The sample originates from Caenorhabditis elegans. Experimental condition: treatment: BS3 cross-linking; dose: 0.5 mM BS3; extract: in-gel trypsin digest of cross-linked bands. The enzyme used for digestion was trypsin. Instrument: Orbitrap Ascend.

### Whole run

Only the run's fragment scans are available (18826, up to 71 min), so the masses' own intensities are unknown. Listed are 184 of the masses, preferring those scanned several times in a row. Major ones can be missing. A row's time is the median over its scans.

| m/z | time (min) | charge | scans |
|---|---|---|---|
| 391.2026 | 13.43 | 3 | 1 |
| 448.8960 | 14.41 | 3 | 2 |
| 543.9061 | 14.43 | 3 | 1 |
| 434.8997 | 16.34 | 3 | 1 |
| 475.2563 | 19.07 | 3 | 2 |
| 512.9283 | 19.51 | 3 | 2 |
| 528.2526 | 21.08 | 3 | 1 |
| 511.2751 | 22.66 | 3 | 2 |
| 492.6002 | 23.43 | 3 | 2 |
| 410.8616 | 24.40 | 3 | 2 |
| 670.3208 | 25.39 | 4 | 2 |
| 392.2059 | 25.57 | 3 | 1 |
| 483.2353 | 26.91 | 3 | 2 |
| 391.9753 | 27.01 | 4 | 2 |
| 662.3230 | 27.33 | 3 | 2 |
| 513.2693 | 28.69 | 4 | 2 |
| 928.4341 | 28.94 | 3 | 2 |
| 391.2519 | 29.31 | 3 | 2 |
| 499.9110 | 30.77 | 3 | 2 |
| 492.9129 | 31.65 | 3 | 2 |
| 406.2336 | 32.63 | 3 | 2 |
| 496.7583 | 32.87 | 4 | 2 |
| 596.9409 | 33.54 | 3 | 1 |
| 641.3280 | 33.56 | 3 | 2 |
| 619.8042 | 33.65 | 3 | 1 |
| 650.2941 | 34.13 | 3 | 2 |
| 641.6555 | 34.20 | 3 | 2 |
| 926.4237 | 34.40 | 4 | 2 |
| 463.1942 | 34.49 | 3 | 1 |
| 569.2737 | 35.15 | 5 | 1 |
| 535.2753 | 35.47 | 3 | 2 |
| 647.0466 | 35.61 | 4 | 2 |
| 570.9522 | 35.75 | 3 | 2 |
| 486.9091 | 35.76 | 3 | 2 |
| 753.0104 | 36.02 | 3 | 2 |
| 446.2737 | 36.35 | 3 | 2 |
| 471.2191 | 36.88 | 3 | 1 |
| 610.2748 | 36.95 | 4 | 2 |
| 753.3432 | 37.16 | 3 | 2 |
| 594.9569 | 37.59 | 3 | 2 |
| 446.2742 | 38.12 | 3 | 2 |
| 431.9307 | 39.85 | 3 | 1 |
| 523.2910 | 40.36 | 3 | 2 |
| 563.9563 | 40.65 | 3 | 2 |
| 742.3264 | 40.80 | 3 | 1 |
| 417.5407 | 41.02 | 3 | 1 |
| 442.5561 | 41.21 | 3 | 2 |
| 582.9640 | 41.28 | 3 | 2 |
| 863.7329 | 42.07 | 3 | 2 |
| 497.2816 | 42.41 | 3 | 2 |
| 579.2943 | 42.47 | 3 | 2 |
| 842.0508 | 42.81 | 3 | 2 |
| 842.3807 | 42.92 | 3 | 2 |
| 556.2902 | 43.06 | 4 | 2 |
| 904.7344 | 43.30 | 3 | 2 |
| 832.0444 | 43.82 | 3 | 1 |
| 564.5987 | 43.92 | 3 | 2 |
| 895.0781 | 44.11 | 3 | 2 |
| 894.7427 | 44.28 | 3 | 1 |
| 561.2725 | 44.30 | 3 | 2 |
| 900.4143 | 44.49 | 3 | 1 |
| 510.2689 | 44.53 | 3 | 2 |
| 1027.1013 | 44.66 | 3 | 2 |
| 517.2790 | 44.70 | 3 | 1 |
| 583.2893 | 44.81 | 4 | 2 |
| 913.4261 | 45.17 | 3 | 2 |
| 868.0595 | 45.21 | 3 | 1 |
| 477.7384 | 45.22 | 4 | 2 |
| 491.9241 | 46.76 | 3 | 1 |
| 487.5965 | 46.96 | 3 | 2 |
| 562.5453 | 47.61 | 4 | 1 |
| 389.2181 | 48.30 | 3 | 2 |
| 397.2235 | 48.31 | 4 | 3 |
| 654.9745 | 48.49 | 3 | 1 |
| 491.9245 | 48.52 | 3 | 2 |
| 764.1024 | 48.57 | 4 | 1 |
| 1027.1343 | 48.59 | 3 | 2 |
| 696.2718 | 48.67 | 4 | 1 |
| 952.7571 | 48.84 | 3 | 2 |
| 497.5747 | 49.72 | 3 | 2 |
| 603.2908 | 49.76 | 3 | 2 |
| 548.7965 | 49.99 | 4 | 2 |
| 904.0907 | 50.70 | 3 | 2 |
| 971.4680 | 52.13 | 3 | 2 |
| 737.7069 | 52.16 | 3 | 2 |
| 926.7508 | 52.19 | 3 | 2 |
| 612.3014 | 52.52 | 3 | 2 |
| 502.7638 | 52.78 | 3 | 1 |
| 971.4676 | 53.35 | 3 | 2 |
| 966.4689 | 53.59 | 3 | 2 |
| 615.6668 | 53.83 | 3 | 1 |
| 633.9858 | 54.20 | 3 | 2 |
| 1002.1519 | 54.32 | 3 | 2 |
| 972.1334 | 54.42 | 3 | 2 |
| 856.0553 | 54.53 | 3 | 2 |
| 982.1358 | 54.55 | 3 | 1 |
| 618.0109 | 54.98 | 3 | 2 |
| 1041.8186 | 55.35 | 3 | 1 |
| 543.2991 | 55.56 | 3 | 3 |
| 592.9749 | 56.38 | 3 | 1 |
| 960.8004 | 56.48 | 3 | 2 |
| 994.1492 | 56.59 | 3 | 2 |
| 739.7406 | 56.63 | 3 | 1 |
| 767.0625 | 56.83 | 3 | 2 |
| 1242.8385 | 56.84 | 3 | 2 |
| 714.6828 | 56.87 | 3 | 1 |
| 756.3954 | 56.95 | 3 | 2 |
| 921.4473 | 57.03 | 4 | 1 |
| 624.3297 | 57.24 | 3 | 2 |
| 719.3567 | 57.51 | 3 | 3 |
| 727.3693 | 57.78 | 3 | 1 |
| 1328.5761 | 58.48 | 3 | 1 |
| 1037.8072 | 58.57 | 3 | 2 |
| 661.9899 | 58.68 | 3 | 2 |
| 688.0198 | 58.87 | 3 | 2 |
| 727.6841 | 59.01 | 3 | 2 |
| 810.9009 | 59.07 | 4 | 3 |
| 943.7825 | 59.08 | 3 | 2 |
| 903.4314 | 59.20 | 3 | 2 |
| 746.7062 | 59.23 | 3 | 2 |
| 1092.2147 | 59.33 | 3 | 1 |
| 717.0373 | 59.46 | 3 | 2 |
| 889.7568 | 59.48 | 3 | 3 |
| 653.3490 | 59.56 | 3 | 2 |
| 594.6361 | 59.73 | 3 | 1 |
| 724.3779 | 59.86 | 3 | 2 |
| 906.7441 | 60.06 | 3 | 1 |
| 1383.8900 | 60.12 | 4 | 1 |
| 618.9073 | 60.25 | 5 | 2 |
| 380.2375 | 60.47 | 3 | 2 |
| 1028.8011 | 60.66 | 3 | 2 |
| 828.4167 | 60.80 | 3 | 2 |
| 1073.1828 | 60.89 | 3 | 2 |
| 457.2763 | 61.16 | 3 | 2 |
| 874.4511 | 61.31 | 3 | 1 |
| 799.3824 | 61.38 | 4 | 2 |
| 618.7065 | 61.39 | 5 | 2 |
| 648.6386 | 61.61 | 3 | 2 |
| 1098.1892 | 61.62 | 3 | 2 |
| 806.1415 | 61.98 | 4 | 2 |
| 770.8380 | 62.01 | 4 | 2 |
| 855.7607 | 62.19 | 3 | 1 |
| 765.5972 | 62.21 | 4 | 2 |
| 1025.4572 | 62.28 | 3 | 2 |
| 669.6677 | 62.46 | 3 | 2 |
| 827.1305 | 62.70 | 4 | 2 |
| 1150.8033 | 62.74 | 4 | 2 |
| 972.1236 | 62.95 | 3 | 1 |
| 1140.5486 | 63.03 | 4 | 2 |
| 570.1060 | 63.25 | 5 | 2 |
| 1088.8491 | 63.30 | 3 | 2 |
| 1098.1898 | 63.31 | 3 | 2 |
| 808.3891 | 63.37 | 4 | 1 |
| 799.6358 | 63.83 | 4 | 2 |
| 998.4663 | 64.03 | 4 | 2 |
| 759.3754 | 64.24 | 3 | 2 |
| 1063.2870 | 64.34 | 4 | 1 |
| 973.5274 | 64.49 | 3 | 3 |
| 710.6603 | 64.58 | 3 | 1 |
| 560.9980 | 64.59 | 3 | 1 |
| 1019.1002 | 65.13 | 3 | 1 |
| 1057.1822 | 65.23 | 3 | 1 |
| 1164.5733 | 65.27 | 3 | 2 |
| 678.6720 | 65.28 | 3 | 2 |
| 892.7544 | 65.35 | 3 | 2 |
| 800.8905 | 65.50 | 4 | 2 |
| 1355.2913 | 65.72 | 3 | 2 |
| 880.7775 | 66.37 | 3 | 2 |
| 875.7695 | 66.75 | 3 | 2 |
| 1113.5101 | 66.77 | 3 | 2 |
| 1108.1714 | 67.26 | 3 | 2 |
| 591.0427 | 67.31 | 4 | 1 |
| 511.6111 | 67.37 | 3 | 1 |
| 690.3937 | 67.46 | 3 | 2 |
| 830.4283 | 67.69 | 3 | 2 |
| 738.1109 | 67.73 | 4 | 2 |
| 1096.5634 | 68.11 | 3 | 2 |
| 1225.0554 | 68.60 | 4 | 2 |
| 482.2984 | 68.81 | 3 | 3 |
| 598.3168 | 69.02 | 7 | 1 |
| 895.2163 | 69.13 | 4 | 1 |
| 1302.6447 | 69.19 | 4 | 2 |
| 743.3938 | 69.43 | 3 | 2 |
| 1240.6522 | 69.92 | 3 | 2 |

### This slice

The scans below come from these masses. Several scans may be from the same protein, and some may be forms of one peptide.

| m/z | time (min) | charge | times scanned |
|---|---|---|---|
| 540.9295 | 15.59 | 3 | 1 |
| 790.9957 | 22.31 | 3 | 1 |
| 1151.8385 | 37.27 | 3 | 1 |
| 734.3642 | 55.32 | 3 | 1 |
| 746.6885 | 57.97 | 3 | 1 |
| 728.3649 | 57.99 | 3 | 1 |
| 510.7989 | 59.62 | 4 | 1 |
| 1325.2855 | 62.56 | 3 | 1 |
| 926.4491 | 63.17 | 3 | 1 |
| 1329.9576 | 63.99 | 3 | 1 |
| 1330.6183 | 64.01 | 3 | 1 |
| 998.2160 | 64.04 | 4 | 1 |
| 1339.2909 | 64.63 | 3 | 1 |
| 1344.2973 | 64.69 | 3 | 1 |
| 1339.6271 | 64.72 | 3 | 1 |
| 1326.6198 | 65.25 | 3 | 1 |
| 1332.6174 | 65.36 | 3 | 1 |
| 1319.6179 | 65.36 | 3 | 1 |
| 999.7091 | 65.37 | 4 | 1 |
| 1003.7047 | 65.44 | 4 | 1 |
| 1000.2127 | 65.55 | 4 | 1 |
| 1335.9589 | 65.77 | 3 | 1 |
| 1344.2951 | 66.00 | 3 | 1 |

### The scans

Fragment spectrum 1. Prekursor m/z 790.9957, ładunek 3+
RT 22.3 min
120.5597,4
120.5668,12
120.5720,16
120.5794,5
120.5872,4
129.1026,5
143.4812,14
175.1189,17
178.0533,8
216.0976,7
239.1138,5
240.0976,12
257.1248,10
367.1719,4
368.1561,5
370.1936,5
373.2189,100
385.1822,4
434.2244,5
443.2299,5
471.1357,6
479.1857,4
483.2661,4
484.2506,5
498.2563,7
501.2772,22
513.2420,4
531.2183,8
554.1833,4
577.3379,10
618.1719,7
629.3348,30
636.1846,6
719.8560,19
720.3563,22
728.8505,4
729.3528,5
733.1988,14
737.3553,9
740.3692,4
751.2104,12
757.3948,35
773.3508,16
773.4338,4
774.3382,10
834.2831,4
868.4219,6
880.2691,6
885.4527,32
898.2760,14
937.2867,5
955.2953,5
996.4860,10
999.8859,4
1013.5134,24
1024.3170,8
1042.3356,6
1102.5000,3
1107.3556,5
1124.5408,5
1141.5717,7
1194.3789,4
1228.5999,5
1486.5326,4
Assignments: 175.1189 is y1+ | 216.0976 is internal SQ | 257.1248 is internal QQ | 370.1936 is y6-H2O++ | 373.2189 is y3+ | 385.1822 is internal QQQ | 434.2244 is y7-H2O++ | 443.2299 is y7++ | 471.1357 is b4-H2O+ | 483.2661 is y4-H2O+ | 484.2506 is y4-NH3+ | 498.2563 is y8-H2O++ | 501.2772 is y4+ | 513.2420 is internal QQQQ | 618.1719 is b5-H2O+ | 629.3348 is y5+ | 636.1846 is b5+ | 733.1988 is b6-H2O+ | 737.3553 is y13++ | 740.3692 is y6-NH3+ | 751.2104 is b6+ | 757.3948 is y6+ | 834.2831 is b7-CH4SO+ | 868.4219 is y7-NH3+ | 880.2691 is b7-H2O+ | 885.4527 is y7+ | 898.2760 is b7+ | 937.2867 is b8-H2O+ | 955.2953 is b8+ | 996.4860 is y8-NH3+ | 1013.5134 is y8+ | 1024.3170 is b9-H2O+ | 1042.3356 is b9+ | 1124.5408 is y9-NH3+ | 1141.5717 is y9+ | 1228.5999 is y10+ | 1486.5326 is b13+
First choice: EDEDM(ox)DFGSTSQQQQQQPTR (0.99)

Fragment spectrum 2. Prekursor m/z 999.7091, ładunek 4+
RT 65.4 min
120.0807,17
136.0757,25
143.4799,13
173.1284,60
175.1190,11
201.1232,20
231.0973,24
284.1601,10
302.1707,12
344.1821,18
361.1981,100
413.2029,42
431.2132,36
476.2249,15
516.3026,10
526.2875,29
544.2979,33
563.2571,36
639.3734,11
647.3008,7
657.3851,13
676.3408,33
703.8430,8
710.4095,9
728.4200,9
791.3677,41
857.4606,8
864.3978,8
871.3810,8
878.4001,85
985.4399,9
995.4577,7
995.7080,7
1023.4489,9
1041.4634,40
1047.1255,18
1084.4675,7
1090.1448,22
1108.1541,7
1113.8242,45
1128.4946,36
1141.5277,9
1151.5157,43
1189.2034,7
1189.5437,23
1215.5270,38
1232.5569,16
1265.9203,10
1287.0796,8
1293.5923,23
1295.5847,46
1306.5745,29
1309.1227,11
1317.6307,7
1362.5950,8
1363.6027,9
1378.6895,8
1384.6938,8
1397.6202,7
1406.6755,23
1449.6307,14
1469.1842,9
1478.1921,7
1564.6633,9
Assignments: 120.0807 is F immonium | 136.0757 is Y immonium | 173.1284 is a2+ | 175.1190 is y1+ | 201.1232 is b2+ | 231.0973 is internal TE | 284.1601 is b3-H2O+ | 302.1707 is b3+ | 344.1821 is internal ITE | 361.1981 is y2+ | 413.2029 is b4-H2O+ | 431.2132 is b4+ | 476.2249 is y3+ | 516.3026 is a5+ | 526.2875 is b5-H2O+ | 544.2979 is b5+ | 563.2571 is y4+ | 639.3734 is b6-H2O+ | 657.3851 is b6+ | 676.3408 is y5+ | 710.4095 is b7-H2O+ | 728.4200 is b7+ | 791.3677 is y6+ | 857.4606 is b8+ | 878.4001 is y7+ | 995.4577 is precursor-NH3++++ | 995.7080 is precursor-NH3++++ M+1 | 1023.4489 is y26+++ | 1041.4634 is y8+ | 1047.1255 is y27+++ | 1090.1448 is y28+++ | 1113.8242 is y29+++ | 1128.4946 is y9+ | 1151.5157 is y30+++ | 1189.2034 is y31+++ | 1189.5437 is y31+++ M+1 | 1215.5270 is y10+ | 1287.0796 is y22-NH3++ | 1293.5923 is b12+ | 1295.5847 is y22++ | 1317.6307 is b24++ | 1362.5950 is y11+ | 1363.6027 is y11+ M+1 | 1378.6895 is a13+ | 1406.6755 is b13+ | 1449.6307 is y12+ | 1469.1842 is b27-H2O++ | 1478.1921 is b27++ | 1564.6633 is y13+
First choice: SITEIIAEADNNIPSEQIDKDIDSFSSYSDISDWR and a sodium ion in place of a proton (+21.982 Da), position not fixed by the fragments (0.90)

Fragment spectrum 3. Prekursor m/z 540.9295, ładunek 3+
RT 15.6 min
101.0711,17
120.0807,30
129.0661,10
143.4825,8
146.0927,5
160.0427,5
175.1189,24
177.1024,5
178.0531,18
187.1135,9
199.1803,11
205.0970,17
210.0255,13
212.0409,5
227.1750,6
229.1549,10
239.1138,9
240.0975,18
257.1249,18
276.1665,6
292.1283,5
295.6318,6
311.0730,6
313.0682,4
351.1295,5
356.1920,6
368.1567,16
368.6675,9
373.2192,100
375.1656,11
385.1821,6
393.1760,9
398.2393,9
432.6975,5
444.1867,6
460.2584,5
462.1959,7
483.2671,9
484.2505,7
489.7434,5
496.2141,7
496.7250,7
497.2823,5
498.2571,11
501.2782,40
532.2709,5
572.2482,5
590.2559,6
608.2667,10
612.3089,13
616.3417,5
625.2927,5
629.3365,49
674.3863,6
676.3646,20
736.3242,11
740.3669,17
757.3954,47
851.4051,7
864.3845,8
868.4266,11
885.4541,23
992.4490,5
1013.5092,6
Compared with scan 1, the neutral mass is about 750.20 Da lighter. The peaks in common include that scan's y1+, y3+, y4+, y5+, y6+, y7+ and y8+. Moved by the same mass: that scan's b8+ to 205.0970 (b2+ here), b9+ to 292.1283 (b3+ here), b13+ to 736.3242 (b7+ here).
Assignments: 101.0711 is Q immonium | 120.0807 is F immonium | 175.1189 is y1+ | 177.1024 is a2+ | 187.1135 is y3++ | 205.0970 is b2+ | 257.1249 is internal QQ | 276.1665 is y2+ | 292.1283 is b3+ | 356.1920 is y3-NH3+ | 373.2192 is y3+ | 375.1656 is b4-H2O+ | 385.1821 is internal QQQ | 393.1760 is b4+ | 462.1959 is b5-H2O+ | 483.2671 is y4-H2O+ | 484.2505 is y4-NH3+ | 498.2571 is y8-H2O++ | 501.2782 is y4+ | 590.2559 is b6-H2O+ | 608.2667 is b6+ | 612.3089 is y5-NH3+ | 629.3365 is y5+ | 736.3242 is b7+ | 740.3669 is y6-NH3+ | 757.3954 is y6+ | 864.3845 is b8+ | 868.4266 is y7-NH3+ | 885.4541 is y7+ | 992.4490 is b9+ | 1013.5092 is y8+
First choice: FGSTSQQQQQQPTR (0.99)

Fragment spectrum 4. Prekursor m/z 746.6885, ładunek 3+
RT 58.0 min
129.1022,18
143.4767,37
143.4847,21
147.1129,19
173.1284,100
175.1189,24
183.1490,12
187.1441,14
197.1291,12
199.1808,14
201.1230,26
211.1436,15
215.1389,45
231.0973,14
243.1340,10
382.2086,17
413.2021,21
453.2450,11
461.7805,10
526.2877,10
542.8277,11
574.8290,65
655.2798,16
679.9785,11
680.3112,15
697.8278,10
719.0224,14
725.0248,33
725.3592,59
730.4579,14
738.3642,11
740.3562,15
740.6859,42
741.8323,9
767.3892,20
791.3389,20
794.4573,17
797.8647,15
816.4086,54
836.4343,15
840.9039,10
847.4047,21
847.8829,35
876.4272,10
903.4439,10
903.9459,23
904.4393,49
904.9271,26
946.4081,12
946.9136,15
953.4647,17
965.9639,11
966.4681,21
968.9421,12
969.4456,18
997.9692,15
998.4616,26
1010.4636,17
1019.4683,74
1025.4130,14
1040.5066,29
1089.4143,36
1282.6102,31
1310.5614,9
Assignments: 129.1022 is y1-H2O+ | 147.1129 is y1+ | 173.1284 is a2+ | 201.1230 is b2+ | 413.2021 is b4-H2O+ | 526.2877 is b5-H2O+ | 679.9785 is y18+++ | 680.3112 is y18+++ M+1 | 740.6859 is precursor-H2O+++ | 791.3389 is y14++ | 816.4086 is y7+ | 847.8829 is y15++ | 968.9421 is y17++ | 969.4456 is y17++ M+1 | 1010.4636 is y18-H2O++ | 1019.4683 is y18++ | 1310.5614 is y11+
First choice: SITEIIAEADNNIPSEQIDK plus a potassium ion in place of a proton (+37.956 Da), site not determined (0.40)

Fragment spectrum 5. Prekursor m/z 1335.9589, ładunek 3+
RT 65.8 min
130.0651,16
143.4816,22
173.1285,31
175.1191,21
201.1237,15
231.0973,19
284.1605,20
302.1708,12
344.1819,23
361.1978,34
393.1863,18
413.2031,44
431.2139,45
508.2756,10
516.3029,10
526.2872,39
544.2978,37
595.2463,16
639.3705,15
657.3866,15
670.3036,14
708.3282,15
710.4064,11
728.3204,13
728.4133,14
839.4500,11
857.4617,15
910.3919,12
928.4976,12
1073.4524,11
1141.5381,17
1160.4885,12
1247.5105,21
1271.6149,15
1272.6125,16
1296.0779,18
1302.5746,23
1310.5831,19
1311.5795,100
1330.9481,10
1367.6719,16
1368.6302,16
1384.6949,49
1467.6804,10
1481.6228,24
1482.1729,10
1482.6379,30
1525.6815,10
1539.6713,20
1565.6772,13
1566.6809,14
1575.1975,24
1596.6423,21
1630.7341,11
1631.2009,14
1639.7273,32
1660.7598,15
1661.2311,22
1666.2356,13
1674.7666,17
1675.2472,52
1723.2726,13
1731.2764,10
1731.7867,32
Relative to scan 2, the neutral mass is about 10.05 Da heavier. Recurring here: scan 2's b2+, b3+, b4+, b5+, b6+, b7+, b8+ and y1+.
Assignments: 173.1285 is a2+ | 175.1191 is y1+ | 201.1237 is b2+ | 231.0973 is internal TE | 284.1605 is b3-H2O+ | 302.1708 is b3+ | 344.1819 is internal ITE | 393.1863 is y2+ | 413.2031 is b4-H2O+ | 431.2139 is b4+ | 516.3029 is a5+ | 526.2872 is b5-H2O+ | 544.2978 is b5+ | 595.2463 is y4+ | 639.3705 is b6-H2O+ | 657.3866 is b6+ | 670.3036 is internal PSEQID | 708.3282 is y5+ | 710.4064 is b7-H2O+ | 728.4133 is b7+ | 839.4500 is b8-H2O+ | 857.4617 is b8+ | 910.3919 is y7+ | 928.4976 is b9+ | 1073.4524 is y8+ | 1160.4885 is y9+ | 1247.5105 is y10+ | 1271.6149 is b12+ | 1272.6125 is b12+ M+1 | 1302.5746 is y22-H2O++ | 1311.5795 is y22++ | 1367.6719 is b13-NH3+ | 1384.6949 is b13+ | 1481.6228 is y12+ | 1482.1729 is y25++ | 1482.6379 is y12+ M+1 | 1539.6713 is y26++ | 1566.6809 is y27-NH3++ | 1575.1975 is y27++ | 1596.6423 is y13+ | 1631.2009 is y28-NH3++ | 1639.7273 is y28++ | 1666.2356 is y29-H2O++ | 1675.2472 is y29++ | 1723.2726 is y30-NH3++ | 1731.7867 is y30++
First choice: SITEIIAEADNNIPSEQIDKDIDSFSSYSDISDW(diox)R (0.85)

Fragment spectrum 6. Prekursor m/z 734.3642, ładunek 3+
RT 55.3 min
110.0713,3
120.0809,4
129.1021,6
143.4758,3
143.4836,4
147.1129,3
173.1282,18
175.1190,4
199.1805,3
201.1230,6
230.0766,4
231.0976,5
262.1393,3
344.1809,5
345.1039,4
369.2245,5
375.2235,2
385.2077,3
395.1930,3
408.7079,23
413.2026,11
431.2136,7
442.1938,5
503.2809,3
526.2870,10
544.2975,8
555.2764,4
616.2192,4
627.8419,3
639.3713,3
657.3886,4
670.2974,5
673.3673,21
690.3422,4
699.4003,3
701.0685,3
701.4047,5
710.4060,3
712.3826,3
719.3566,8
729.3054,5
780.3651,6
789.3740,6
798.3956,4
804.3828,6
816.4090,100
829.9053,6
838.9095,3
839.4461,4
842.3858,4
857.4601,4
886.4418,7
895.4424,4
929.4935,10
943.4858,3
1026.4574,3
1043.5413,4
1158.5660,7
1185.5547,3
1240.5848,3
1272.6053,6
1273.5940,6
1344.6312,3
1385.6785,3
Compared with scan 2, the neutral mass is about 1794.74 Da lighter. Shared peaks include that scan's b2+, b4+, b5+ and b8+.
Assignments: 129.1021 is y1-H2O+ | 147.1129 is y1+ | 173.1282 is a2+ | 201.1230 is b2+ | 230.0766 is internal N(deam)N | 231.0976 is internal TE | 262.1393 is y2+ | 344.1809 is internal ITE | 345.1039 is internal DN(deam)N | 375.2235 is y3+ | 385.2077 is internal IAEA | 408.7079 is y7++ | 413.2026 is b4-H2O+ | 431.2136 is b4+ | 442.1938 is internal PSEQ | 503.2809 is y4+ | 526.2870 is b5-H2O+ | 544.2975 is b5+ | 555.2764 is internal PSEQI | 639.3713 is b6-H2O+ | 710.4060 is b7-H2O+ | 719.3566 is y6+ | 798.3956 is y7-H2O+ | 816.4090 is y7+ | 839.4461 is b8-H2O+ | 857.4601 is b8+ | 929.4935 is y8+ | 1272.6053 is b12+ | 1273.5940 is y11+ | 1344.6312 is y12+ | 1385.6785 is b13+
First choice: SITEIIAEADN(deam)NIPSEQIDK (0.80); else SITEIIAEADNN(deam)IPSEQIDK (0.20)
Too few site-determining ions to place the modification firmly.

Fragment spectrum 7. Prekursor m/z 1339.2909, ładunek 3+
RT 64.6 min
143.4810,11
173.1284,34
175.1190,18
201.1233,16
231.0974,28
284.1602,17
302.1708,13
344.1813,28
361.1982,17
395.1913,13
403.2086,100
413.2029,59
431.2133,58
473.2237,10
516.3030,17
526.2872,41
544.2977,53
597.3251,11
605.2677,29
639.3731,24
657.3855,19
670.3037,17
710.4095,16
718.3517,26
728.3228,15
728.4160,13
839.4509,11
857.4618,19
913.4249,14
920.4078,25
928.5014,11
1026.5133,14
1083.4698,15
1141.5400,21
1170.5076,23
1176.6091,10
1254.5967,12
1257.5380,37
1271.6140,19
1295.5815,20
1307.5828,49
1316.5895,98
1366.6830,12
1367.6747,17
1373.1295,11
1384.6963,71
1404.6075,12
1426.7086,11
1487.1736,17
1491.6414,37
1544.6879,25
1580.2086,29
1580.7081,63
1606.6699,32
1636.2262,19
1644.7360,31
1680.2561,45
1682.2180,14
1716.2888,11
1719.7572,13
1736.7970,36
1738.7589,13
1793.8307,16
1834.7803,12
Assignments: -
First choice: no peptide assigned

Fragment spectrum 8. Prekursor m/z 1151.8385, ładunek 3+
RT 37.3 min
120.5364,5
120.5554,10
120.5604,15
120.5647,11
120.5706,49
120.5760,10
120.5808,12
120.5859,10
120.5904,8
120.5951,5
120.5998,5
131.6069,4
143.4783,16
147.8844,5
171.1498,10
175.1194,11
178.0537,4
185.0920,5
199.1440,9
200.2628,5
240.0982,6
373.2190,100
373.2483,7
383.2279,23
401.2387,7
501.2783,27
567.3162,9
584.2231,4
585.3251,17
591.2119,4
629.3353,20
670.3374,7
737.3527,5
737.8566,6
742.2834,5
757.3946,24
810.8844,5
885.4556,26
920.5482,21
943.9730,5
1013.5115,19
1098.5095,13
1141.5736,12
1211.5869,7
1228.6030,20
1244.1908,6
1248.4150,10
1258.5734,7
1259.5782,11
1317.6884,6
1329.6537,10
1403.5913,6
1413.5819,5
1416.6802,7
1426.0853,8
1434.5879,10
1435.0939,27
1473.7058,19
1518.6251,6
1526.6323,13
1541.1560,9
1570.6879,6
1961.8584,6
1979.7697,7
Assignments: 171.1498 is a2+ | 175.1194 is y1+ | 185.0920 is internal PS | 199.1440 is b2+ | 373.2190 is y3+ | 383.2279 is b4-H2O+ | 401.2387 is b4+ | 501.2783 is y4+ | 567.3162 is b6-H2O+ | 585.3251 is b6+ | 629.3353 is y5+ | 737.3527 is y13++ | 737.8566 is y13++ M+1 | 757.3946 is y6+ | 810.8844 is y14++ | 885.4556 is y7+ | 1013.5115 is y8+ | 1141.5736 is y9+ | 1211.5869 is b12+ | 1228.6030 is y10+ | 1329.6537 is y11+ | 1416.6802 is y12+ | 1426.0853 is y25-NH3++ | 1434.5879 is y25++ | 1435.0939 is y25++ M+1 | 1473.7058 is y13+ | 1526.6323 is y27++ | 1570.6879 is b15+
First choice: VVTTPSPPTSDEDEDM(ox)DFGSTSQQQQQQPTR as its M+1 isotope (0.95)

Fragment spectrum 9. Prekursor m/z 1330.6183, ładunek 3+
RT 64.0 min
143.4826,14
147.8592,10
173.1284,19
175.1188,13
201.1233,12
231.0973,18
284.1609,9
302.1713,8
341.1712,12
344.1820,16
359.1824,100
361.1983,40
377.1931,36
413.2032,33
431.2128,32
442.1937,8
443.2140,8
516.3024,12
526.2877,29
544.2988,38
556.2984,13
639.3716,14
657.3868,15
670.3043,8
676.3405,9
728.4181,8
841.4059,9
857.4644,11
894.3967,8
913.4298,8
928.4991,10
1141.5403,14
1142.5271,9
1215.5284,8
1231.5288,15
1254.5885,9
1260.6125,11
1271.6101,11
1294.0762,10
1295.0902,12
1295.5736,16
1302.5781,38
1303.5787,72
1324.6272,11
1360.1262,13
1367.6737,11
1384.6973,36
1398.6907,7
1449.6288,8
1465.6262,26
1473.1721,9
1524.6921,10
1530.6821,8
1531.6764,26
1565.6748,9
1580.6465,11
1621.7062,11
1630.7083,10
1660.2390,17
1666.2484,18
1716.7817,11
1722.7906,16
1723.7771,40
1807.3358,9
Assignments: -
First choice: unknown

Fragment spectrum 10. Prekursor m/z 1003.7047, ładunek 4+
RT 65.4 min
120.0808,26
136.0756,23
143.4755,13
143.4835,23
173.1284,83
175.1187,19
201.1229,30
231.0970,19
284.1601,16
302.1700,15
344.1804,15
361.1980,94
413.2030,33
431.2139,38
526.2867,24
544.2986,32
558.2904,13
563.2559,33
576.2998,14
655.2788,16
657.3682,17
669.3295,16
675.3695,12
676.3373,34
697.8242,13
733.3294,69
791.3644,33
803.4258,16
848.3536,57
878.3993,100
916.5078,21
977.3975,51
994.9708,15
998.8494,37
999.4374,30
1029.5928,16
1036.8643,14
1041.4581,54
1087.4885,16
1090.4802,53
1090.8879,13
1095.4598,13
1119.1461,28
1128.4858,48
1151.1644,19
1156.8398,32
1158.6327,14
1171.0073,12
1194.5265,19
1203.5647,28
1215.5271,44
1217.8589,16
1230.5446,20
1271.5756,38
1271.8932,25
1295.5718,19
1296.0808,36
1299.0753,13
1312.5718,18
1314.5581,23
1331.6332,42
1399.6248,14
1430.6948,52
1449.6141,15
Relative to scan 5, this peptide measures about 5.93 Da heavier. Recurring here: scan 5's b2+, b3+, b4+, b5+ and y1+.
Assignments: 120.0808 is F immonium | 136.0756 is Y immonium | 173.1284 is a2+ | 175.1187 is y1+ | 201.1229 is b2+ | 231.0970 is internal TE | 284.1601 is b3-H2O+ | 302.1700 is b3+ | 344.1804 is internal ITE | 361.1980 is y2+ | 413.2030 is b4-H2O+ | 431.2139 is b4+ | 526.2867 is b5-H2O+ | 544.2986 is b5+ | 563.2559 is y4+ | 676.3373 is y5+ | 791.3644 is y6+ | 878.3993 is y7+ | 999.4374 is precursor-NH3++++ | 1041.4581 is y8+ | 1095.4598 is y28+++ | 1119.1461 is y29+++ | 1128.4858 is y9+ | 1156.8398 is y30+++ | 1194.5265 is y31+++ | 1215.5271 is y10+ | 1295.5718 is y22++ | 1296.0808 is y22++ M+1 | 1449.6141 is y12+
First choice: SITEIIAEADNNIPSEQIDKDIDSFSSYSDISDWR and a calcium ion in place of two protons (+37.947 Da), position not fixed by the fragments (0.90)

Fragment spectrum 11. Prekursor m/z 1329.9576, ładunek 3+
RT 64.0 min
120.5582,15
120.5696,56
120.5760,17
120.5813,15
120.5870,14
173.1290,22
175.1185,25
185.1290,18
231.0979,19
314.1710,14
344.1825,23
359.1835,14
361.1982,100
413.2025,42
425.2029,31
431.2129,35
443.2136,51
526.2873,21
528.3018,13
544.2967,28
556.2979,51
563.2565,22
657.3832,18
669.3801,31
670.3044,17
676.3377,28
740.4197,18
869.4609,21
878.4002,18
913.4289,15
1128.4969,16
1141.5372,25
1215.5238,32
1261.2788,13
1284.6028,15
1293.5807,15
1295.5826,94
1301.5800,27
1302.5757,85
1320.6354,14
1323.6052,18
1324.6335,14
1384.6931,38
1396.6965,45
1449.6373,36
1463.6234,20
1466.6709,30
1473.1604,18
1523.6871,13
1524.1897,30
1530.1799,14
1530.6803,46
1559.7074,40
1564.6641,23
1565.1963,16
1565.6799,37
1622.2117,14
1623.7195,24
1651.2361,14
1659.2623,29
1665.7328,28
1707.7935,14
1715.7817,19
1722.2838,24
Assignments: -
First choice: no confident match

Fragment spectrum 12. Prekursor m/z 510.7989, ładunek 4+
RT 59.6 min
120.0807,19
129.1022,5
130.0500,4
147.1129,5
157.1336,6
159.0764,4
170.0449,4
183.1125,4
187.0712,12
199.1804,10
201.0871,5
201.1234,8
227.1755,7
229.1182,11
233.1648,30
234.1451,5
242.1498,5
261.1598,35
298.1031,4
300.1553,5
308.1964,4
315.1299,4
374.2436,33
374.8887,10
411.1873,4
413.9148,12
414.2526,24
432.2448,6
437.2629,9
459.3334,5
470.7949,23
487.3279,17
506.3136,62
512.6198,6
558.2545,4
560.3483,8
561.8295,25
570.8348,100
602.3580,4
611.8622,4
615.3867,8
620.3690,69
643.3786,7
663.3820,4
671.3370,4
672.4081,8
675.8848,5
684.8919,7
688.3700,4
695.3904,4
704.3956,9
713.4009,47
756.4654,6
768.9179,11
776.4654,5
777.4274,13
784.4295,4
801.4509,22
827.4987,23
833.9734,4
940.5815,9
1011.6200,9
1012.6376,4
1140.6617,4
Assignments: 129.1022 is y1-H2O+ | 130.0500 is b1+ | 147.1129 is y1+ | 201.1234 is a2+ | 229.1182 is b2+ | 308.1964 is y5++ | 374.2436 is y3+ | 506.3136 is y9++ | 615.3867 is y5+ | 1011.6200 is y9+
First choice: (ac)-SVVLYAPSVALSPVLQINK (0.40)

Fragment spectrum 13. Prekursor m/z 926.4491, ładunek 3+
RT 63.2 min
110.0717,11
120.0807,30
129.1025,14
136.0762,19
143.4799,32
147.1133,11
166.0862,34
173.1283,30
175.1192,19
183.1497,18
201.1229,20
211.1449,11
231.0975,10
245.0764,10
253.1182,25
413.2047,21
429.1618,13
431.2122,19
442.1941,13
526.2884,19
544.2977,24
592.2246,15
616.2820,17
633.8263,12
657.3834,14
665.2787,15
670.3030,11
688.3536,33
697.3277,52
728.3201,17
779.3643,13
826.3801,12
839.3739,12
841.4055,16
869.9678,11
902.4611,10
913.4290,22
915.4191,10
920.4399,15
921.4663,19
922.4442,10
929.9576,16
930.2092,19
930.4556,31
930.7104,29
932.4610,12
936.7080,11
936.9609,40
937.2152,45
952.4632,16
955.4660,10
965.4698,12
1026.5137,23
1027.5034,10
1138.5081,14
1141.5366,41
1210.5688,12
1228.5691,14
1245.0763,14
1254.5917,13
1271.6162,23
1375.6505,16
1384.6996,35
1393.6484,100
Against scan 2, the neutral mass is about 1218.48 Da lighter. Recurring here: that scan's b2+, b4+, b5+ and b6+.
Assignments: 120.0807 is F immonium | 166.0862 is y1+ | 173.1283 is a2+ | 183.1497 is internal IP-CO | 201.1229 is b2+ | 211.1449 is internal IP | 231.0975 is internal TE | 253.1182 is y2+ | 413.2047 is b4-H2O+ | 431.2122 is b4+ | 442.1941 is internal PSEQ | 526.2884 is b5-H2O+ | 544.2977 is b5+ | 657.3834 is b6+ | 670.3030 is internal PSEQID | 697.3277 is y12++ | 839.3739 is y7+ | 920.4399 is precursor-H2O+++ | 952.4632 is y8+ | 1254.5917 is b12-NH3+ | 1271.6162 is b12+ | 1375.6505 is y12-H2O+ | 1384.6996 is b13+ | 1393.6484 is y12+
First choice: SITEIIAEADNNIPSEQIDKDIDSF (0.90)

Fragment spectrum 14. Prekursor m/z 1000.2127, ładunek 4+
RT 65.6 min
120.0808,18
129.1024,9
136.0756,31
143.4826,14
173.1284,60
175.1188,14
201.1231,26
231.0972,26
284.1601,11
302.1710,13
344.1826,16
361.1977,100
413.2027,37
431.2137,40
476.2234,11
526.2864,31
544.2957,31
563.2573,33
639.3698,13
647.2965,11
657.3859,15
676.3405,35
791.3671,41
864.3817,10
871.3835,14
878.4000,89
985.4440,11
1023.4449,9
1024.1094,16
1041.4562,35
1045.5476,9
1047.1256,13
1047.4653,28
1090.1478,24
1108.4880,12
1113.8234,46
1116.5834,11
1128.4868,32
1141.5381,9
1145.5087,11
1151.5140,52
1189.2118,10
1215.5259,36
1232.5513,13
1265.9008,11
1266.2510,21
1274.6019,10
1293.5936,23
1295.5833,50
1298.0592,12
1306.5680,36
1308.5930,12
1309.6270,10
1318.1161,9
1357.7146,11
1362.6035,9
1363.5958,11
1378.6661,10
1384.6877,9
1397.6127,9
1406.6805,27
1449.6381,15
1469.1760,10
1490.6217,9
Against scan 2, the neutral mass is about 2.01 Da heavier. Shared peaks include that scan's y5+, y6+, y7+, y8+, y9+, y10+, y11+ and y12+. Shifted by that mass, divided by the ion's charge: scan 2's y26+++ to 1024.1094.
Assignments: 120.0808 is F immonium | 136.0756 is Y immonium | 173.1284 is a2+ | 175.1188 is y1+ | 201.1231 is b2+ | 231.0972 is internal TE | 284.1601 is b3-H2O+ | 302.1710 is b3+ | 344.1826 is internal ITE | 361.1977 is y2+ | 413.2027 is b4-H2O+ | 431.2137 is b4+ | 476.2234 is y3+ | 526.2864 is b5-H2O+ | 544.2957 is b5+ | 563.2573 is y4+ | 639.3698 is b6-H2O+ | 657.3859 is b6+ | 676.3405 is y5+ | 791.3671 is y6+ | 878.4000 is y7+ | 1023.4449 is y8-H2O+ | 1024.1094 is y26+++ | 1041.4562 is y8+ | 1128.4868 is y9+ | 1215.5259 is y10+ | 1362.6035 is y11+ | 1363.5958 is y11+ M+1 | 1449.6381 is y12+
First choice: SITEIIAEADNNIPSEQIDKDIDSFSSYSDISDWR with an aluminium ion in place of three protons (+23.958 Da); the site is not settled (0.90)

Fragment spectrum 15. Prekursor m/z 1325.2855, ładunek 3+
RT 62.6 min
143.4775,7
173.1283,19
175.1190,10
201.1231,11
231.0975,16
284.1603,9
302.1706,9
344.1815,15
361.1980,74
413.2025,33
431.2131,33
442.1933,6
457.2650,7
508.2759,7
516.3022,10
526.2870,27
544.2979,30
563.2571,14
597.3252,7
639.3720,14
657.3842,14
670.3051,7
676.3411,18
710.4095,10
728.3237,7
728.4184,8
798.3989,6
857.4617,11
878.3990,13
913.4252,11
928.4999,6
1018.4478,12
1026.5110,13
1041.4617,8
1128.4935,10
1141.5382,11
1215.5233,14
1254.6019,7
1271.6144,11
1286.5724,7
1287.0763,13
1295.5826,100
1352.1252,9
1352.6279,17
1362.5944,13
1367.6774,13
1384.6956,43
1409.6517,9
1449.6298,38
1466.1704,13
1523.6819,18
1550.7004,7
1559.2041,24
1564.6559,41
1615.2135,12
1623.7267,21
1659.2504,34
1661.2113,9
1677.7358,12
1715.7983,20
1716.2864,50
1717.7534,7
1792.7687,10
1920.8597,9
Relative to scan 2, this peptide measures about 21.97 Da lighter. The peaks in common include scan 2's y7+, y8+, y9+, y10+, y11+, y12+, y13+ and y22++. Moved by the same mass: scan 2's b12+ to 1271.6144, b13+ to 1384.6956.
Assignments: 173.1283 is a2+ | 175.1190 is y1+ | 201.1231 is b2+ | 231.0975 is internal TE | 284.1603 is b3-H2O+ | 302.1706 is b3+ | 344.1815 is internal ITE | 361.1980 is y2+ | 413.2025 is b4-H2O+ | 431.2131 is b4+ | 442.1933 is internal PSEQ | 457.2650 is internal ITEI | 516.3022 is a5+ | 526.2870 is b5-H2O+ | 544.2979 is b5+ | 563.2571 is y4+ | 639.3720 is b6-H2O+ | 657.3842 is b6+ | 670.3051 is internal PSEQID | 676.3411 is y5+ | 710.4095 is b7-H2O+ | 728.4184 is b7+ | 857.4617 is b8+ | 878.3990 is y7+ | 928.4999 is b9+ | 1018.4478 is y17++ | 1041.4617 is y8+ | 1128.4935 is y9+ | 1215.5233 is y10+ | 1271.6144 is b12+ | 1286.5724 is y22-H2O++ | 1287.0763 is y22-NH3++ | 1295.5826 is y22++ | 1352.1252 is y23++ | 1352.6279 is y23++ M+1 | 1362.5944 is y11+ | 1367.6774 is b13-NH3+ | 1384.6956 is b13+ | 1449.6298 is y12+ | 1466.1704 is y25++ | 1523.6819 is y26++ | 1550.7004 is y27-NH3++ | 1559.2041 is y27++ | 1564.6559 is y13+ | 1615.2135 is y28-NH3++ | 1623.7267 is y28++ | 1659.2504 is y29++ | 1677.7358 is y14+ | 1792.7687 is y15+ | 1920.8597 is y16+
First choice: SITEIIAEADNNIPSEQIDKDIDSFSSYSDISDWR (0.99)

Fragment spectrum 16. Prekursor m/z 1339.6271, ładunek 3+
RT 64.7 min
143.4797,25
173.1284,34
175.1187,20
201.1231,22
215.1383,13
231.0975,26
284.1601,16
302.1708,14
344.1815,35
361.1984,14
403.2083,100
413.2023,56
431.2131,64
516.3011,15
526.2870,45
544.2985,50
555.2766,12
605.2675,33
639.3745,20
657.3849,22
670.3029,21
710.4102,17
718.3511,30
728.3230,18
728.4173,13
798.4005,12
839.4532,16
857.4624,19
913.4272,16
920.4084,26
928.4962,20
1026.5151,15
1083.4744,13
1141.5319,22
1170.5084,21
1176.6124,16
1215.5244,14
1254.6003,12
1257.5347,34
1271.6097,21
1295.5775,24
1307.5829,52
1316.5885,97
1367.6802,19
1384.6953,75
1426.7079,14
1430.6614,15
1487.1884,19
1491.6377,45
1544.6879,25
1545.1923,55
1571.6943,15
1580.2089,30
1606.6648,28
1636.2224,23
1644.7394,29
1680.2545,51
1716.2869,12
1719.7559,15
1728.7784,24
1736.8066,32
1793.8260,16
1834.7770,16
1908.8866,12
Assignments: -
First choice: no reliable match

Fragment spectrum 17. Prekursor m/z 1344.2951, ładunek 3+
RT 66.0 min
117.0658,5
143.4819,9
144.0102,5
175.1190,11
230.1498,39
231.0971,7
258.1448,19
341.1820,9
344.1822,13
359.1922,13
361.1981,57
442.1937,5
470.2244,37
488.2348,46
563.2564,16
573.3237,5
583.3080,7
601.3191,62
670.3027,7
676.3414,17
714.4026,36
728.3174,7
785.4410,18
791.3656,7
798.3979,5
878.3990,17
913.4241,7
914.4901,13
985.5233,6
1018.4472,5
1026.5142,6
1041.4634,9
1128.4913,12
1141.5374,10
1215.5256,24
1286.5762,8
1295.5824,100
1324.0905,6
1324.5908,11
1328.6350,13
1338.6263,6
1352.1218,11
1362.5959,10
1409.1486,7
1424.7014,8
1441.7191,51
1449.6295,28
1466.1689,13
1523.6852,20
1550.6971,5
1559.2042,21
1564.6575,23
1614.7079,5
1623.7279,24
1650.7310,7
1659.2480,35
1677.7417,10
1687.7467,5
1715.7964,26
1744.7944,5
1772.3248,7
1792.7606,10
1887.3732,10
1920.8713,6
Compared with scan 15, this peptide measures about 57.03 Da heavier. The peaks in common include scan 15's y17++, y22++, y23++, y25++, y26++, y27++, y28++ and y29++. Moved by the same mass: scan 15's b2+ to 258.1448, b3+ to 359.1922, b4+ to 488.2348, b5+ to 601.3191, b6+ to 714.4026.
Assignments: 117.0658 is a1+ | 175.1190 is y1+ | 230.1498 is a2+ | 231.0971 is internal TE | 258.1448 is b2+ | 341.1820 is b3-H2O+ | 344.1822 is internal ITE | 359.1922 is b3+ | 361.1981 is y2+ | 442.1937 is internal PSEQ | 470.2244 is b4-H2O+ | 488.2348 is b4+ | 563.2564 is y4+ | 573.3237 is a5+ | 583.3080 is b5-H2O+ | 601.3191 is b5+ | 670.3027 is internal PSEQID | 676.3414 is y5+ | 714.4026 is b6+ | 785.4410 is b7+ | 791.3656 is y6+ | 878.3990 is y7+ | 914.4901 is b8+ | 985.5233 is b9+ | 1018.4472 is y17++ | 1041.4634 is y8+ | 1128.4913 is y9+ | 1215.5256 is y10+ | 1286.5762 is y22-H2O++ | 1295.5824 is y22++ | 1328.6350 is b12+ | 1338.6263 is precursor-NH3+++ | 1352.1218 is y23++ | 1362.5959 is y11+ | 1409.1486 is y24++ | 1424.7014 is b13-NH3+ | 1441.7191 is b13+ | 1449.6295 is y12+ | 1466.1689 is y25++ | 1523.6852 is y26++ | 1550.6971 is y27-NH3++ | 1559.2042 is y27++ | 1564.6575 is y13+ | 1614.7079 is y28-H2O++ | 1623.7279 is y28++ | 1650.7310 is y29-NH3++ | 1659.2480 is y29++ | 1677.7417 is y14+ | 1715.7964 is y30++ | 1772.3248 is y31++ | 1792.7606 is y15+ | 1887.3732 is y33++ | 1920.8713 is y16+
First choice: (cam)-SITEIIAEADNNIPSEQIDKDIDSFSSYSDISDWR (0.75)

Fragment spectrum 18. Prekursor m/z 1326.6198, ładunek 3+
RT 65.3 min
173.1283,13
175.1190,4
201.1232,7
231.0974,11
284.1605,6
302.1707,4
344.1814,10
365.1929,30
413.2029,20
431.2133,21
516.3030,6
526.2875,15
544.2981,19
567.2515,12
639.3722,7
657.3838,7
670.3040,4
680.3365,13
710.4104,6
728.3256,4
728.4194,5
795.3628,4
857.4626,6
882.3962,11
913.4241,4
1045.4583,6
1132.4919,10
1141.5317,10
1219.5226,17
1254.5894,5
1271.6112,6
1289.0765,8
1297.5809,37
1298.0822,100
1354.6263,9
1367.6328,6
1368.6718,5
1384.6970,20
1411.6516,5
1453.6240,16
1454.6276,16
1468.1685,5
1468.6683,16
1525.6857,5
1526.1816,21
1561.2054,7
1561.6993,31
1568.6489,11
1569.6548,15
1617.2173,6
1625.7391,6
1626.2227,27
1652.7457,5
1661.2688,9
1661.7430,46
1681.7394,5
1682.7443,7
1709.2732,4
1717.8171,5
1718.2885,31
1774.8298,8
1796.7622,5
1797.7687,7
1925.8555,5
Against scan 15, the neutral mass is about 4.00 Da heavier. The peaks in common include scan 15's b4+, b5+, b6+, b7+, b8+, b12+, b13+ and y1+. Shifted by that mass: that scan's y2+ to 365.1929, y4+ to 567.2515, y5+ to 680.3365, y7+ to 882.3962, y8+ to 1045.4583.
Assignments: 173.1283 is a2+ | 175.1190 is y1+ | 201.1232 is b2+ | 231.0974 is internal TE | 284.1605 is b3-H2O+ | 302.1707 is b3+ | 344.1814 is internal ITE | 365.1929 is y2+ | 413.2029 is b4-H2O+ | 431.2133 is b4+ | 516.3030 is a5+ | 526.2875 is b5-H2O+ | 544.2981 is b5+ | 567.2515 is y4+ | 639.3722 is b6-H2O+ | 657.3838 is b6+ | 670.3040 is internal PSEQID | 680.3365 is y5+ | 710.4104 is b7-H2O+ | 728.4194 is b7+ | 795.3628 is y6+ | 857.4626 is b8+ | 882.3962 is y7+ | 1045.4583 is y8+ | 1132.4919 is y9+ | 1219.5226 is y10+ | 1254.5894 is b12-NH3+ | 1271.6112 is b12+ | 1289.0765 is y22-NH3++ | 1297.5809 is y22++ | 1298.0822 is y22++ M+1 | 1384.6970 is b13+ | 1453.6240 is y12+ | 1454.6276 is y12+ M+1 | 1468.1685 is y25++ | 1468.6683 is y25++ M+1 | 1525.6857 is y26++ | 1561.2054 is y27++ | 1568.6489 is y13+ | 1569.6548 is y13+ M+1 | 1617.2173 is y28-NH3++ | 1681.7394 is y14+ | 1682.7443 is y14+ M+1 | 1709.2732 is y30-NH3++ | 1796.7622 is y15+ | 1797.7687 is y15+ M+1
First choice: SITEIIAEADNNIPSEQIDKDIDSFSSYSDISDW(kyn)R (0.90)

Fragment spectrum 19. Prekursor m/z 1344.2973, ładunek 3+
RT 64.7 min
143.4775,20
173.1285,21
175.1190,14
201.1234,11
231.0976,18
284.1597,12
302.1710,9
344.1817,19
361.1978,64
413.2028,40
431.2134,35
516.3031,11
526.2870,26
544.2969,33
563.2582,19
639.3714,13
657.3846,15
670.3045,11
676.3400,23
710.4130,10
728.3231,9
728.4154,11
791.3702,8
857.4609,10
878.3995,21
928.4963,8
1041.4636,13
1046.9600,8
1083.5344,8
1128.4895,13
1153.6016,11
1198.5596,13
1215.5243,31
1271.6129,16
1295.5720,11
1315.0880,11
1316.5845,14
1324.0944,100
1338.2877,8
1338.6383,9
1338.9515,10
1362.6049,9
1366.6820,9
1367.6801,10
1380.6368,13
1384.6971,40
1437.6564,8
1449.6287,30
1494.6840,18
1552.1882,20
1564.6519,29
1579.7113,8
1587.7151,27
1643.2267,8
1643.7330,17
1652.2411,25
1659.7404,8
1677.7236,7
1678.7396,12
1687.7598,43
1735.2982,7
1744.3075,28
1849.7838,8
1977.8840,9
Against scan 15, the neutral mass is about 57.04 Da heavier. The peaks in common include scan 15's y7+, y8+, y9+, y10+, y11+, y12+, y13+ and y14+. Shifted by that mass, divided by the ion's charge: scan 15's y15+ to 1849.7838, y16+ to 1977.8840, y17++ to 1046.9600, y22++ to 1324.0944, y23++ to 1380.6368.
Assignments: 173.1285 is a2+ | 175.1190 is y1+ | 201.1234 is b2+ | 231.0976 is internal TE | 284.1597 is b3-H2O+ | 302.1710 is b3+ | 344.1817 is internal ITE | 361.1978 is y2+ | 413.2028 is b4-H2O+ | 431.2134 is b4+ | 516.3031 is a5+ | 526.2870 is b5-H2O+ | 544.2969 is b5+ | 563.2582 is y4+ | 639.3714 is b6-H2O+ | 657.3846 is b6+ | 670.3045 is internal PSEQID | 676.3400 is y5+ | 710.4130 is b7-H2O+ | 728.4154 is b7+ | 791.3702 is y6+ | 857.4609 is b8+ | 878.3995 is y7+ | 928.4963 is b9+ | 1041.4636 is y8+ | 1046.9600 is y17++ | 1128.4895 is y9+ | 1215.5243 is y10+ | 1271.6129 is b12+ | 1315.0880 is y22-H2O++ | 1324.0944 is y22++ | 1338.2877 is precursor-H2O+++ | 1362.6049 is y11+ | 1366.6820 is b13-H2O+ | 1367.6801 is b13-NH3+ | 1380.6368 is y23++ | 1384.6971 is b13+ | 1437.6564 is y24++ | 1449.6287 is y12+ | 1494.6840 is y25++ | 1552.1882 is y26++ | 1564.6519 is y13+ | 1587.7151 is y27++ | 1643.2267 is y28-H2O++ | 1643.7330 is y28-NH3++ | 1652.2411 is y28++ | 1659.7404 is y14-H2O+ | 1677.7236 is y14+ | 1678.7396 is y29-H2O++ | 1687.7598 is y29++ | 1735.2982 is y30-H2O++ | 1744.3075 is y30++ | 1849.7838 is y15+ | 1977.8840 is y16+
First choice: SITEIIAEADNNIPSEQIDKD(cam)IDSFSSYSDISDWR (0.75); else SITEIIAEADNNIPSEQIDK(cam)DIDSFSSYSDISDWR (0.10)
Too few site-determining ions to place the modification firmly.

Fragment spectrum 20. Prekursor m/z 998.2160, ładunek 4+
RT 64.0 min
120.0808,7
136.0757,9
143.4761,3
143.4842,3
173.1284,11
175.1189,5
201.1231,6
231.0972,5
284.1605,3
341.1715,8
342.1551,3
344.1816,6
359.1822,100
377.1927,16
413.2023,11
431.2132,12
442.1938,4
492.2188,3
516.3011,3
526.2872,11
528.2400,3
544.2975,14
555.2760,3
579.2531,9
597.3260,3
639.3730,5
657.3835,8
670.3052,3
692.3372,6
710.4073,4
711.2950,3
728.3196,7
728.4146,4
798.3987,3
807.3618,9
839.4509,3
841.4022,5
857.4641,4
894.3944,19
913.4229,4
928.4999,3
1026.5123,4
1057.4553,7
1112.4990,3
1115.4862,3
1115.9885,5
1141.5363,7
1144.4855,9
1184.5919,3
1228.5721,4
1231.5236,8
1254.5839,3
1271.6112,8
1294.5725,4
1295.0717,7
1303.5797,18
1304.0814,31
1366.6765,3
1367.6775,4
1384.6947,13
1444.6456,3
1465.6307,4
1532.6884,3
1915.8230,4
Relative to scan 15, this peptide measures about 16.00 Da heavier. Shared peaks include scan 15's b5+, b6+, b7+, b8+, b9+, b12+, b13+ and y1+. Moved by the same mass: scan 15's y2+ to 377.1927, y4+ to 579.2531, y5+ to 692.3372, y7+ to 894.3944, y8+ to 1057.4553.
Assignments: 120.0808 is F immonium | 136.0757 is Y immonium | 173.1284 is a2+ | 175.1189 is y1+ | 201.1231 is b2+ | 231.0972 is internal TE | 284.1605 is b3-H2O+ | 344.1816 is internal ITE | 359.1822 is y2-H2O+ | 377.1927 is y2+ | 413.2023 is b4-H2O+ | 431.2132 is b4+ | 442.1938 is internal PSEQ | 492.2188 is y3+ | 516.3011 is a5+ | 526.2872 is b5-H2O+ | 544.2975 is b5+ | 555.2760 is internal PSEQI | 579.2531 is y4+ | 639.3730 is b6-H2O+ | 657.3835 is b6+ | 670.3052 is internal PSEQID | 692.3372 is y5+ | 710.4073 is b7-H2O+ | 728.4146 is b7+ | 807.3618 is y6+ | 839.4509 is b8-H2O+ | 857.4641 is b8+ | 894.3944 is y7+ | 928.4999 is b9+ | 1057.4553 is y8+ | 1144.4855 is y9+ | 1231.5236 is y10+ | 1254.5839 is b12-NH3+ | 1271.6112 is b12+ | 1294.5725 is y22-H2O++ | 1295.0717 is y22-NH3++ | 1303.5797 is y22++ | 1304.0814 is y22++ M+1 | 1366.6765 is b13-H2O+ | 1367.6775 is b13-NH3+ | 1384.6947 is b13+ | 1465.6307 is y12+
First choice: SITEIIAEADNNIPSEQIDKDIDSFSSYSDISDW(ox)R (0.90)

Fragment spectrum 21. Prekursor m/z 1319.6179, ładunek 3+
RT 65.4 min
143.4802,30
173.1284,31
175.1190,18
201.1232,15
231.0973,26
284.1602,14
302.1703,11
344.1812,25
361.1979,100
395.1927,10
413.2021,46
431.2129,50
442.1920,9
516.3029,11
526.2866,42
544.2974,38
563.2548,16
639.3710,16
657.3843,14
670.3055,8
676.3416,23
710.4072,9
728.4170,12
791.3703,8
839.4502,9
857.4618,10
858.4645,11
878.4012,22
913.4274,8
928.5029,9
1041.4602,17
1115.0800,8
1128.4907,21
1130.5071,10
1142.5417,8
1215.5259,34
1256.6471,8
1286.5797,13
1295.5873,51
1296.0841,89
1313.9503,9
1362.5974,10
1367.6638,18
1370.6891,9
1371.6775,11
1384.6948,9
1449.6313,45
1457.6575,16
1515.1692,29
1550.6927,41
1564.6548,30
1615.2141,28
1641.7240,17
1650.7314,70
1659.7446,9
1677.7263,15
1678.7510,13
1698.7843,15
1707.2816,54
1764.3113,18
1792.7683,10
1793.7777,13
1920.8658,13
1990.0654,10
Assignments: 173.1284 is a2+ | 175.1190 is y1+ | 201.1232 is b2+ | 231.0973 is internal TE | 284.1602 is b3-H2O+ | 302.1703 is b3+ | 344.1812 is internal ITE | 361.1979 is y2+ | 413.2021 is b4-H2O+ | 431.2129 is b4+ | 442.1920 is internal PSEQ | 516.3029 is a5+ | 526.2866 is b5-H2O+ | 544.2974 is b5+ | 563.2548 is y4+ | 639.3710 is b6-H2O+ | 657.3843 is b6+ | 670.3055 is internal PSEQID | 676.3416 is y5+ | 710.4072 is b7-H2O+ | 728.4170 is b7+ | 791.3703 is y6+ | 839.4502 is b8-H2O+ | 857.4618 is b8+ | 858.4645 is b8+ M+1 | 878.4012 is y7+ | 928.5029 is b9+ | 1041.4602 is y8+ | 1128.4907 is y9+ | 1130.5071 is y19-NH3++ | 1215.5259 is y10+ | 1286.5797 is y22-H2O++ | 1295.5873 is y22++ | 1296.0841 is y22++ M+1 | 1313.9503 is precursor-NH3+++ | 1362.5974 is y11+ | 1367.6638 is b13+ | 1449.6313 is y12+ | 1457.6575 is y25++ | 1515.1692 is y26++ | 1550.6927 is y27++ | 1564.6548 is y13+ | 1615.2141 is y28++ | 1641.7240 is y29-H2O++ | 1650.7314 is y29++ | 1659.7446 is y14-H2O+ | 1677.7263 is y14+ | 1707.2816 is y30++ | 1792.7683 is y15+ | 1793.7777 is y15+ M+1 | 1920.8658 is y16+
First choice: SITEIIAEADN(-nh3)NIPSEQIDKDIDSFSSYSDISDWR (0.35); else SITEIIAEADNN(-nh3)IPSEQIDKDIDSFSSYSDISDWR (0.35)
Too few site-determining ions to place the modification firmly.

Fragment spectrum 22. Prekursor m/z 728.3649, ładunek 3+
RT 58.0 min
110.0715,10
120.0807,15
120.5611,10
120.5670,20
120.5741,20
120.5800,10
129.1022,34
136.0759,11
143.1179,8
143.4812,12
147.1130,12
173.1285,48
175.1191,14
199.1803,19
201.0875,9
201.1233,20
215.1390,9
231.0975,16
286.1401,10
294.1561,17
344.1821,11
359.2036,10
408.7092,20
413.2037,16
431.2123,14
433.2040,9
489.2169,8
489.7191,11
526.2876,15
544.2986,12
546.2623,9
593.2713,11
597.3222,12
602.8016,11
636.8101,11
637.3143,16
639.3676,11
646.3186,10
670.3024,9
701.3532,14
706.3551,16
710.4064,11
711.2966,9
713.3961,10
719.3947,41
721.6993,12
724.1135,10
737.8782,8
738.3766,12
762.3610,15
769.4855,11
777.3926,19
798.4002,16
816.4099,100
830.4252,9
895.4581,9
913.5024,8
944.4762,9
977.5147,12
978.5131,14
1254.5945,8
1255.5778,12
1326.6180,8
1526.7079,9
Assignments: 129.1022 is y1-H2O+ | 147.1130 is y1+ | 173.1285 is a2+ | 201.1233 is b2+ | 344.1821 is internal ITE | 408.7092 is y7++ | 413.2037 is b4-H2O+ | 431.2123 is b4+ | 526.2876 is b5-H2O+ | 544.2986 is b5+ | 639.3676 is b6-H2O+ | 670.3024 is internal PSEQID | 701.3532 is y6-H2O+ | 710.4064 is b7-H2O+ | 798.4002 is y7-H2O+ | 816.4099 is y7+ | 1254.5945 is b12+ | 1255.5778 is y11+ | 1326.6180 is y12+ | 1526.7079 is y14+
First choice: SITEIIAEADN(-nh3)NIPSEQIDK (0.20); else SITEIIAEADNN(-nh3)IPSEQIDK (0.20)
Too few site-determining ions to place the modification firmly.

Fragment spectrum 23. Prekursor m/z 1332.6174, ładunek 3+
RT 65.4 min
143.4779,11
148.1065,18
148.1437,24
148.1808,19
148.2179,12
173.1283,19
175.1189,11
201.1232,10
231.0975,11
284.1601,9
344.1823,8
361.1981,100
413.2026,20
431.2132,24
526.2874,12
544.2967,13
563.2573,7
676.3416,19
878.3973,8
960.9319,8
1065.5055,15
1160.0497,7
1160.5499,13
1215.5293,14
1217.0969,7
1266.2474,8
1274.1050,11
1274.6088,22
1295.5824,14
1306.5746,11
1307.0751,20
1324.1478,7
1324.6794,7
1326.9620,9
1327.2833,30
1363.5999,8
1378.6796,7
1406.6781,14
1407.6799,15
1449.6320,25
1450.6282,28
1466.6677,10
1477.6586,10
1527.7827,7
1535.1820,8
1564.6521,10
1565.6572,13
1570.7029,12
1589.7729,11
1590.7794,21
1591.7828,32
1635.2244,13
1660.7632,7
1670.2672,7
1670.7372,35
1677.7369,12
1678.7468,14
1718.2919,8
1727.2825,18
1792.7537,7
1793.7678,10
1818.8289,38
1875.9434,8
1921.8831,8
Same neutral mass as scan 2, at another charge and at about the same time. Recurring here: scan 2's y2+, y4+, y5+, y7+, y10+, y12+, y13+ and y22++.
Assignments: 173.1283 is a2+ | 175.1189 is y1+ | 201.1232 is b2+ | 231.0975 is internal TE | 284.1601 is b3-H2O+ | 344.1823 is internal ITE | 361.1981 is y2+ | 413.2026 is b4-H2O+ | 431.2132 is b4+ | 526.2874 is b5-H2O+ | 544.2967 is b5+ | 563.2573 is y4+ | 676.3416 is y5+ | 878.3973 is y7+ | 960.9319 is y16++ | 1065.5055 is b10+ | 1160.0497 is b21++ | 1160.5499 is b21++ M+1 | 1215.5293 is y10+ | 1274.1050 is b23++ | 1274.6088 is b23++ M+1 | 1295.5824 is y22++ | 1378.6796 is a13+ | 1406.6781 is b13+ | 1407.6799 is b13+ M+1 | 1449.6320 is y12+ | 1450.6282 is y12+ M+1 | 1564.6521 is y13+ | 1565.6572 is y13+ M+1 | 1660.7632 is b30++ | 1677.7369 is y14+ | 1678.7468 is y14+ M+1 | 1792.7537 is y15+ | 1793.7678 is y15+ M+1
First choice: SITEIIAEADNNIPSEQIDKDIDSFSSYSDISDWR + a sodium ion in place of a proton (+21.982 Da) (site open) (0.90)

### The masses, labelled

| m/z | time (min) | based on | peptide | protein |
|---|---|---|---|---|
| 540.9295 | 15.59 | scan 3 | FGSTSQQQQQQPTR | dpy-28 |
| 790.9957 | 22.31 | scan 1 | EDEDM(ox)DFGSTSQQQQQQPTR | dpy-28 |
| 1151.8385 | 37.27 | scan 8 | VVTTPSPPTSDEDEDM(ox)DFGSTSQQQQQQPTR as its M+1 isotope | dpy-28 |
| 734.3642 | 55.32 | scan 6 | SITEIIAEADN(deam)NIPSEQIDK (site uncertain) | dpy-28 |
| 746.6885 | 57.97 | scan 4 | SITEIIAEADNNIPSEQIDK with a potassium ion in place of a proton (+37.956 Da) (unlocalised) (only a guess) | dpy-28, if the peptide is right |
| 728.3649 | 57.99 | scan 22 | SITEIIAEADN(-nh3)NIPSEQIDK (only a guess) | dpy-28, if the peptide is right |
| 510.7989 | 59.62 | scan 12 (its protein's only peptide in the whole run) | (ac)-SVVLYAPSVALSPVLQINK (only a guess) | slc-5a12, if the peptide is right (rests on one peptide) |
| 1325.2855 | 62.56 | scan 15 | SITEIIAEADNNIPSEQIDKDIDSFSSYSDISDWR | dpy-28 |
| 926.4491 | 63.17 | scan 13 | SITEIIAEADNNIPSEQIDKDIDSF | dpy-28 |
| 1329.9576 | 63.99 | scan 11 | not assigned | - |
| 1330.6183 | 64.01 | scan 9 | not assigned | - |
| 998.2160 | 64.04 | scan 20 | SITEIIAEADNNIPSEQIDKDIDSFSSYSDISDW(ox)R | dpy-28 |
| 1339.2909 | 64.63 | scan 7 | not assigned | - |
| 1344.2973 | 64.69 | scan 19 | SITEIIAEADNNIPSEQIDKD(cam)IDSFSSYSDISDWR (site uncertain) | dpy-28 |
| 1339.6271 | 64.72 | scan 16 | not assigned | - |
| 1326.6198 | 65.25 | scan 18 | SITEIIAEADNNIPSEQIDKDIDSFSSYSDISDW(kyn)R | dpy-28 |
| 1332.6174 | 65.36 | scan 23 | SITEIIAEADNNIPSEQIDKDIDSFSSYSDISDWR and a sodium ion in place of a proton (+21.982 Da), position not fixed by the fragments | dpy-28 |
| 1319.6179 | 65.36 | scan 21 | SITEIIAEADN(-nh3)NIPSEQIDKDIDSFSSYSDISDWR (only a guess) | dpy-28, if the peptide is right |
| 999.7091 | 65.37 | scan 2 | SITEIIAEADNNIPSEQIDKDIDSFSSYSDISDWR with a sodium ion in place of a proton (+21.982 Da); the site is not settled | dpy-28 |
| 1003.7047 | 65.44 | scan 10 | SITEIIAEADNNIPSEQIDKDIDSFSSYSDISDWR + a calcium ion in place of two protons (+37.947 Da) (site open) | dpy-28 |
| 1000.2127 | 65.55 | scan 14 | SITEIIAEADNNIPSEQIDKDIDSFSSYSDISDWR with an aluminium ion in place of three protons (+23.958 Da); the site is not settled | dpy-28 |
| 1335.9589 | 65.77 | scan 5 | SITEIIAEADNNIPSEQIDKDIDSFSSYSDISDW(diox)R | dpy-28 |
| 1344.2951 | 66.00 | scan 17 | (cam)-SITEIIAEADNNIPSEQIDKDIDSFSSYSDISDWR (uncertain) | dpy-28, if the peptide is right |

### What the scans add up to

- Scans 1, 2, 3, 5, 6, 8, 10, 13, 14, 15, 18, 19, 20 and 23: 6 peptides of Condensin complex subunit 1 (dpy-28, Q9U2M1). These scans cover residues 7-37 and 47-81 of its 1499 residues. Scans 4, 17, 21 and 22 may belong here too.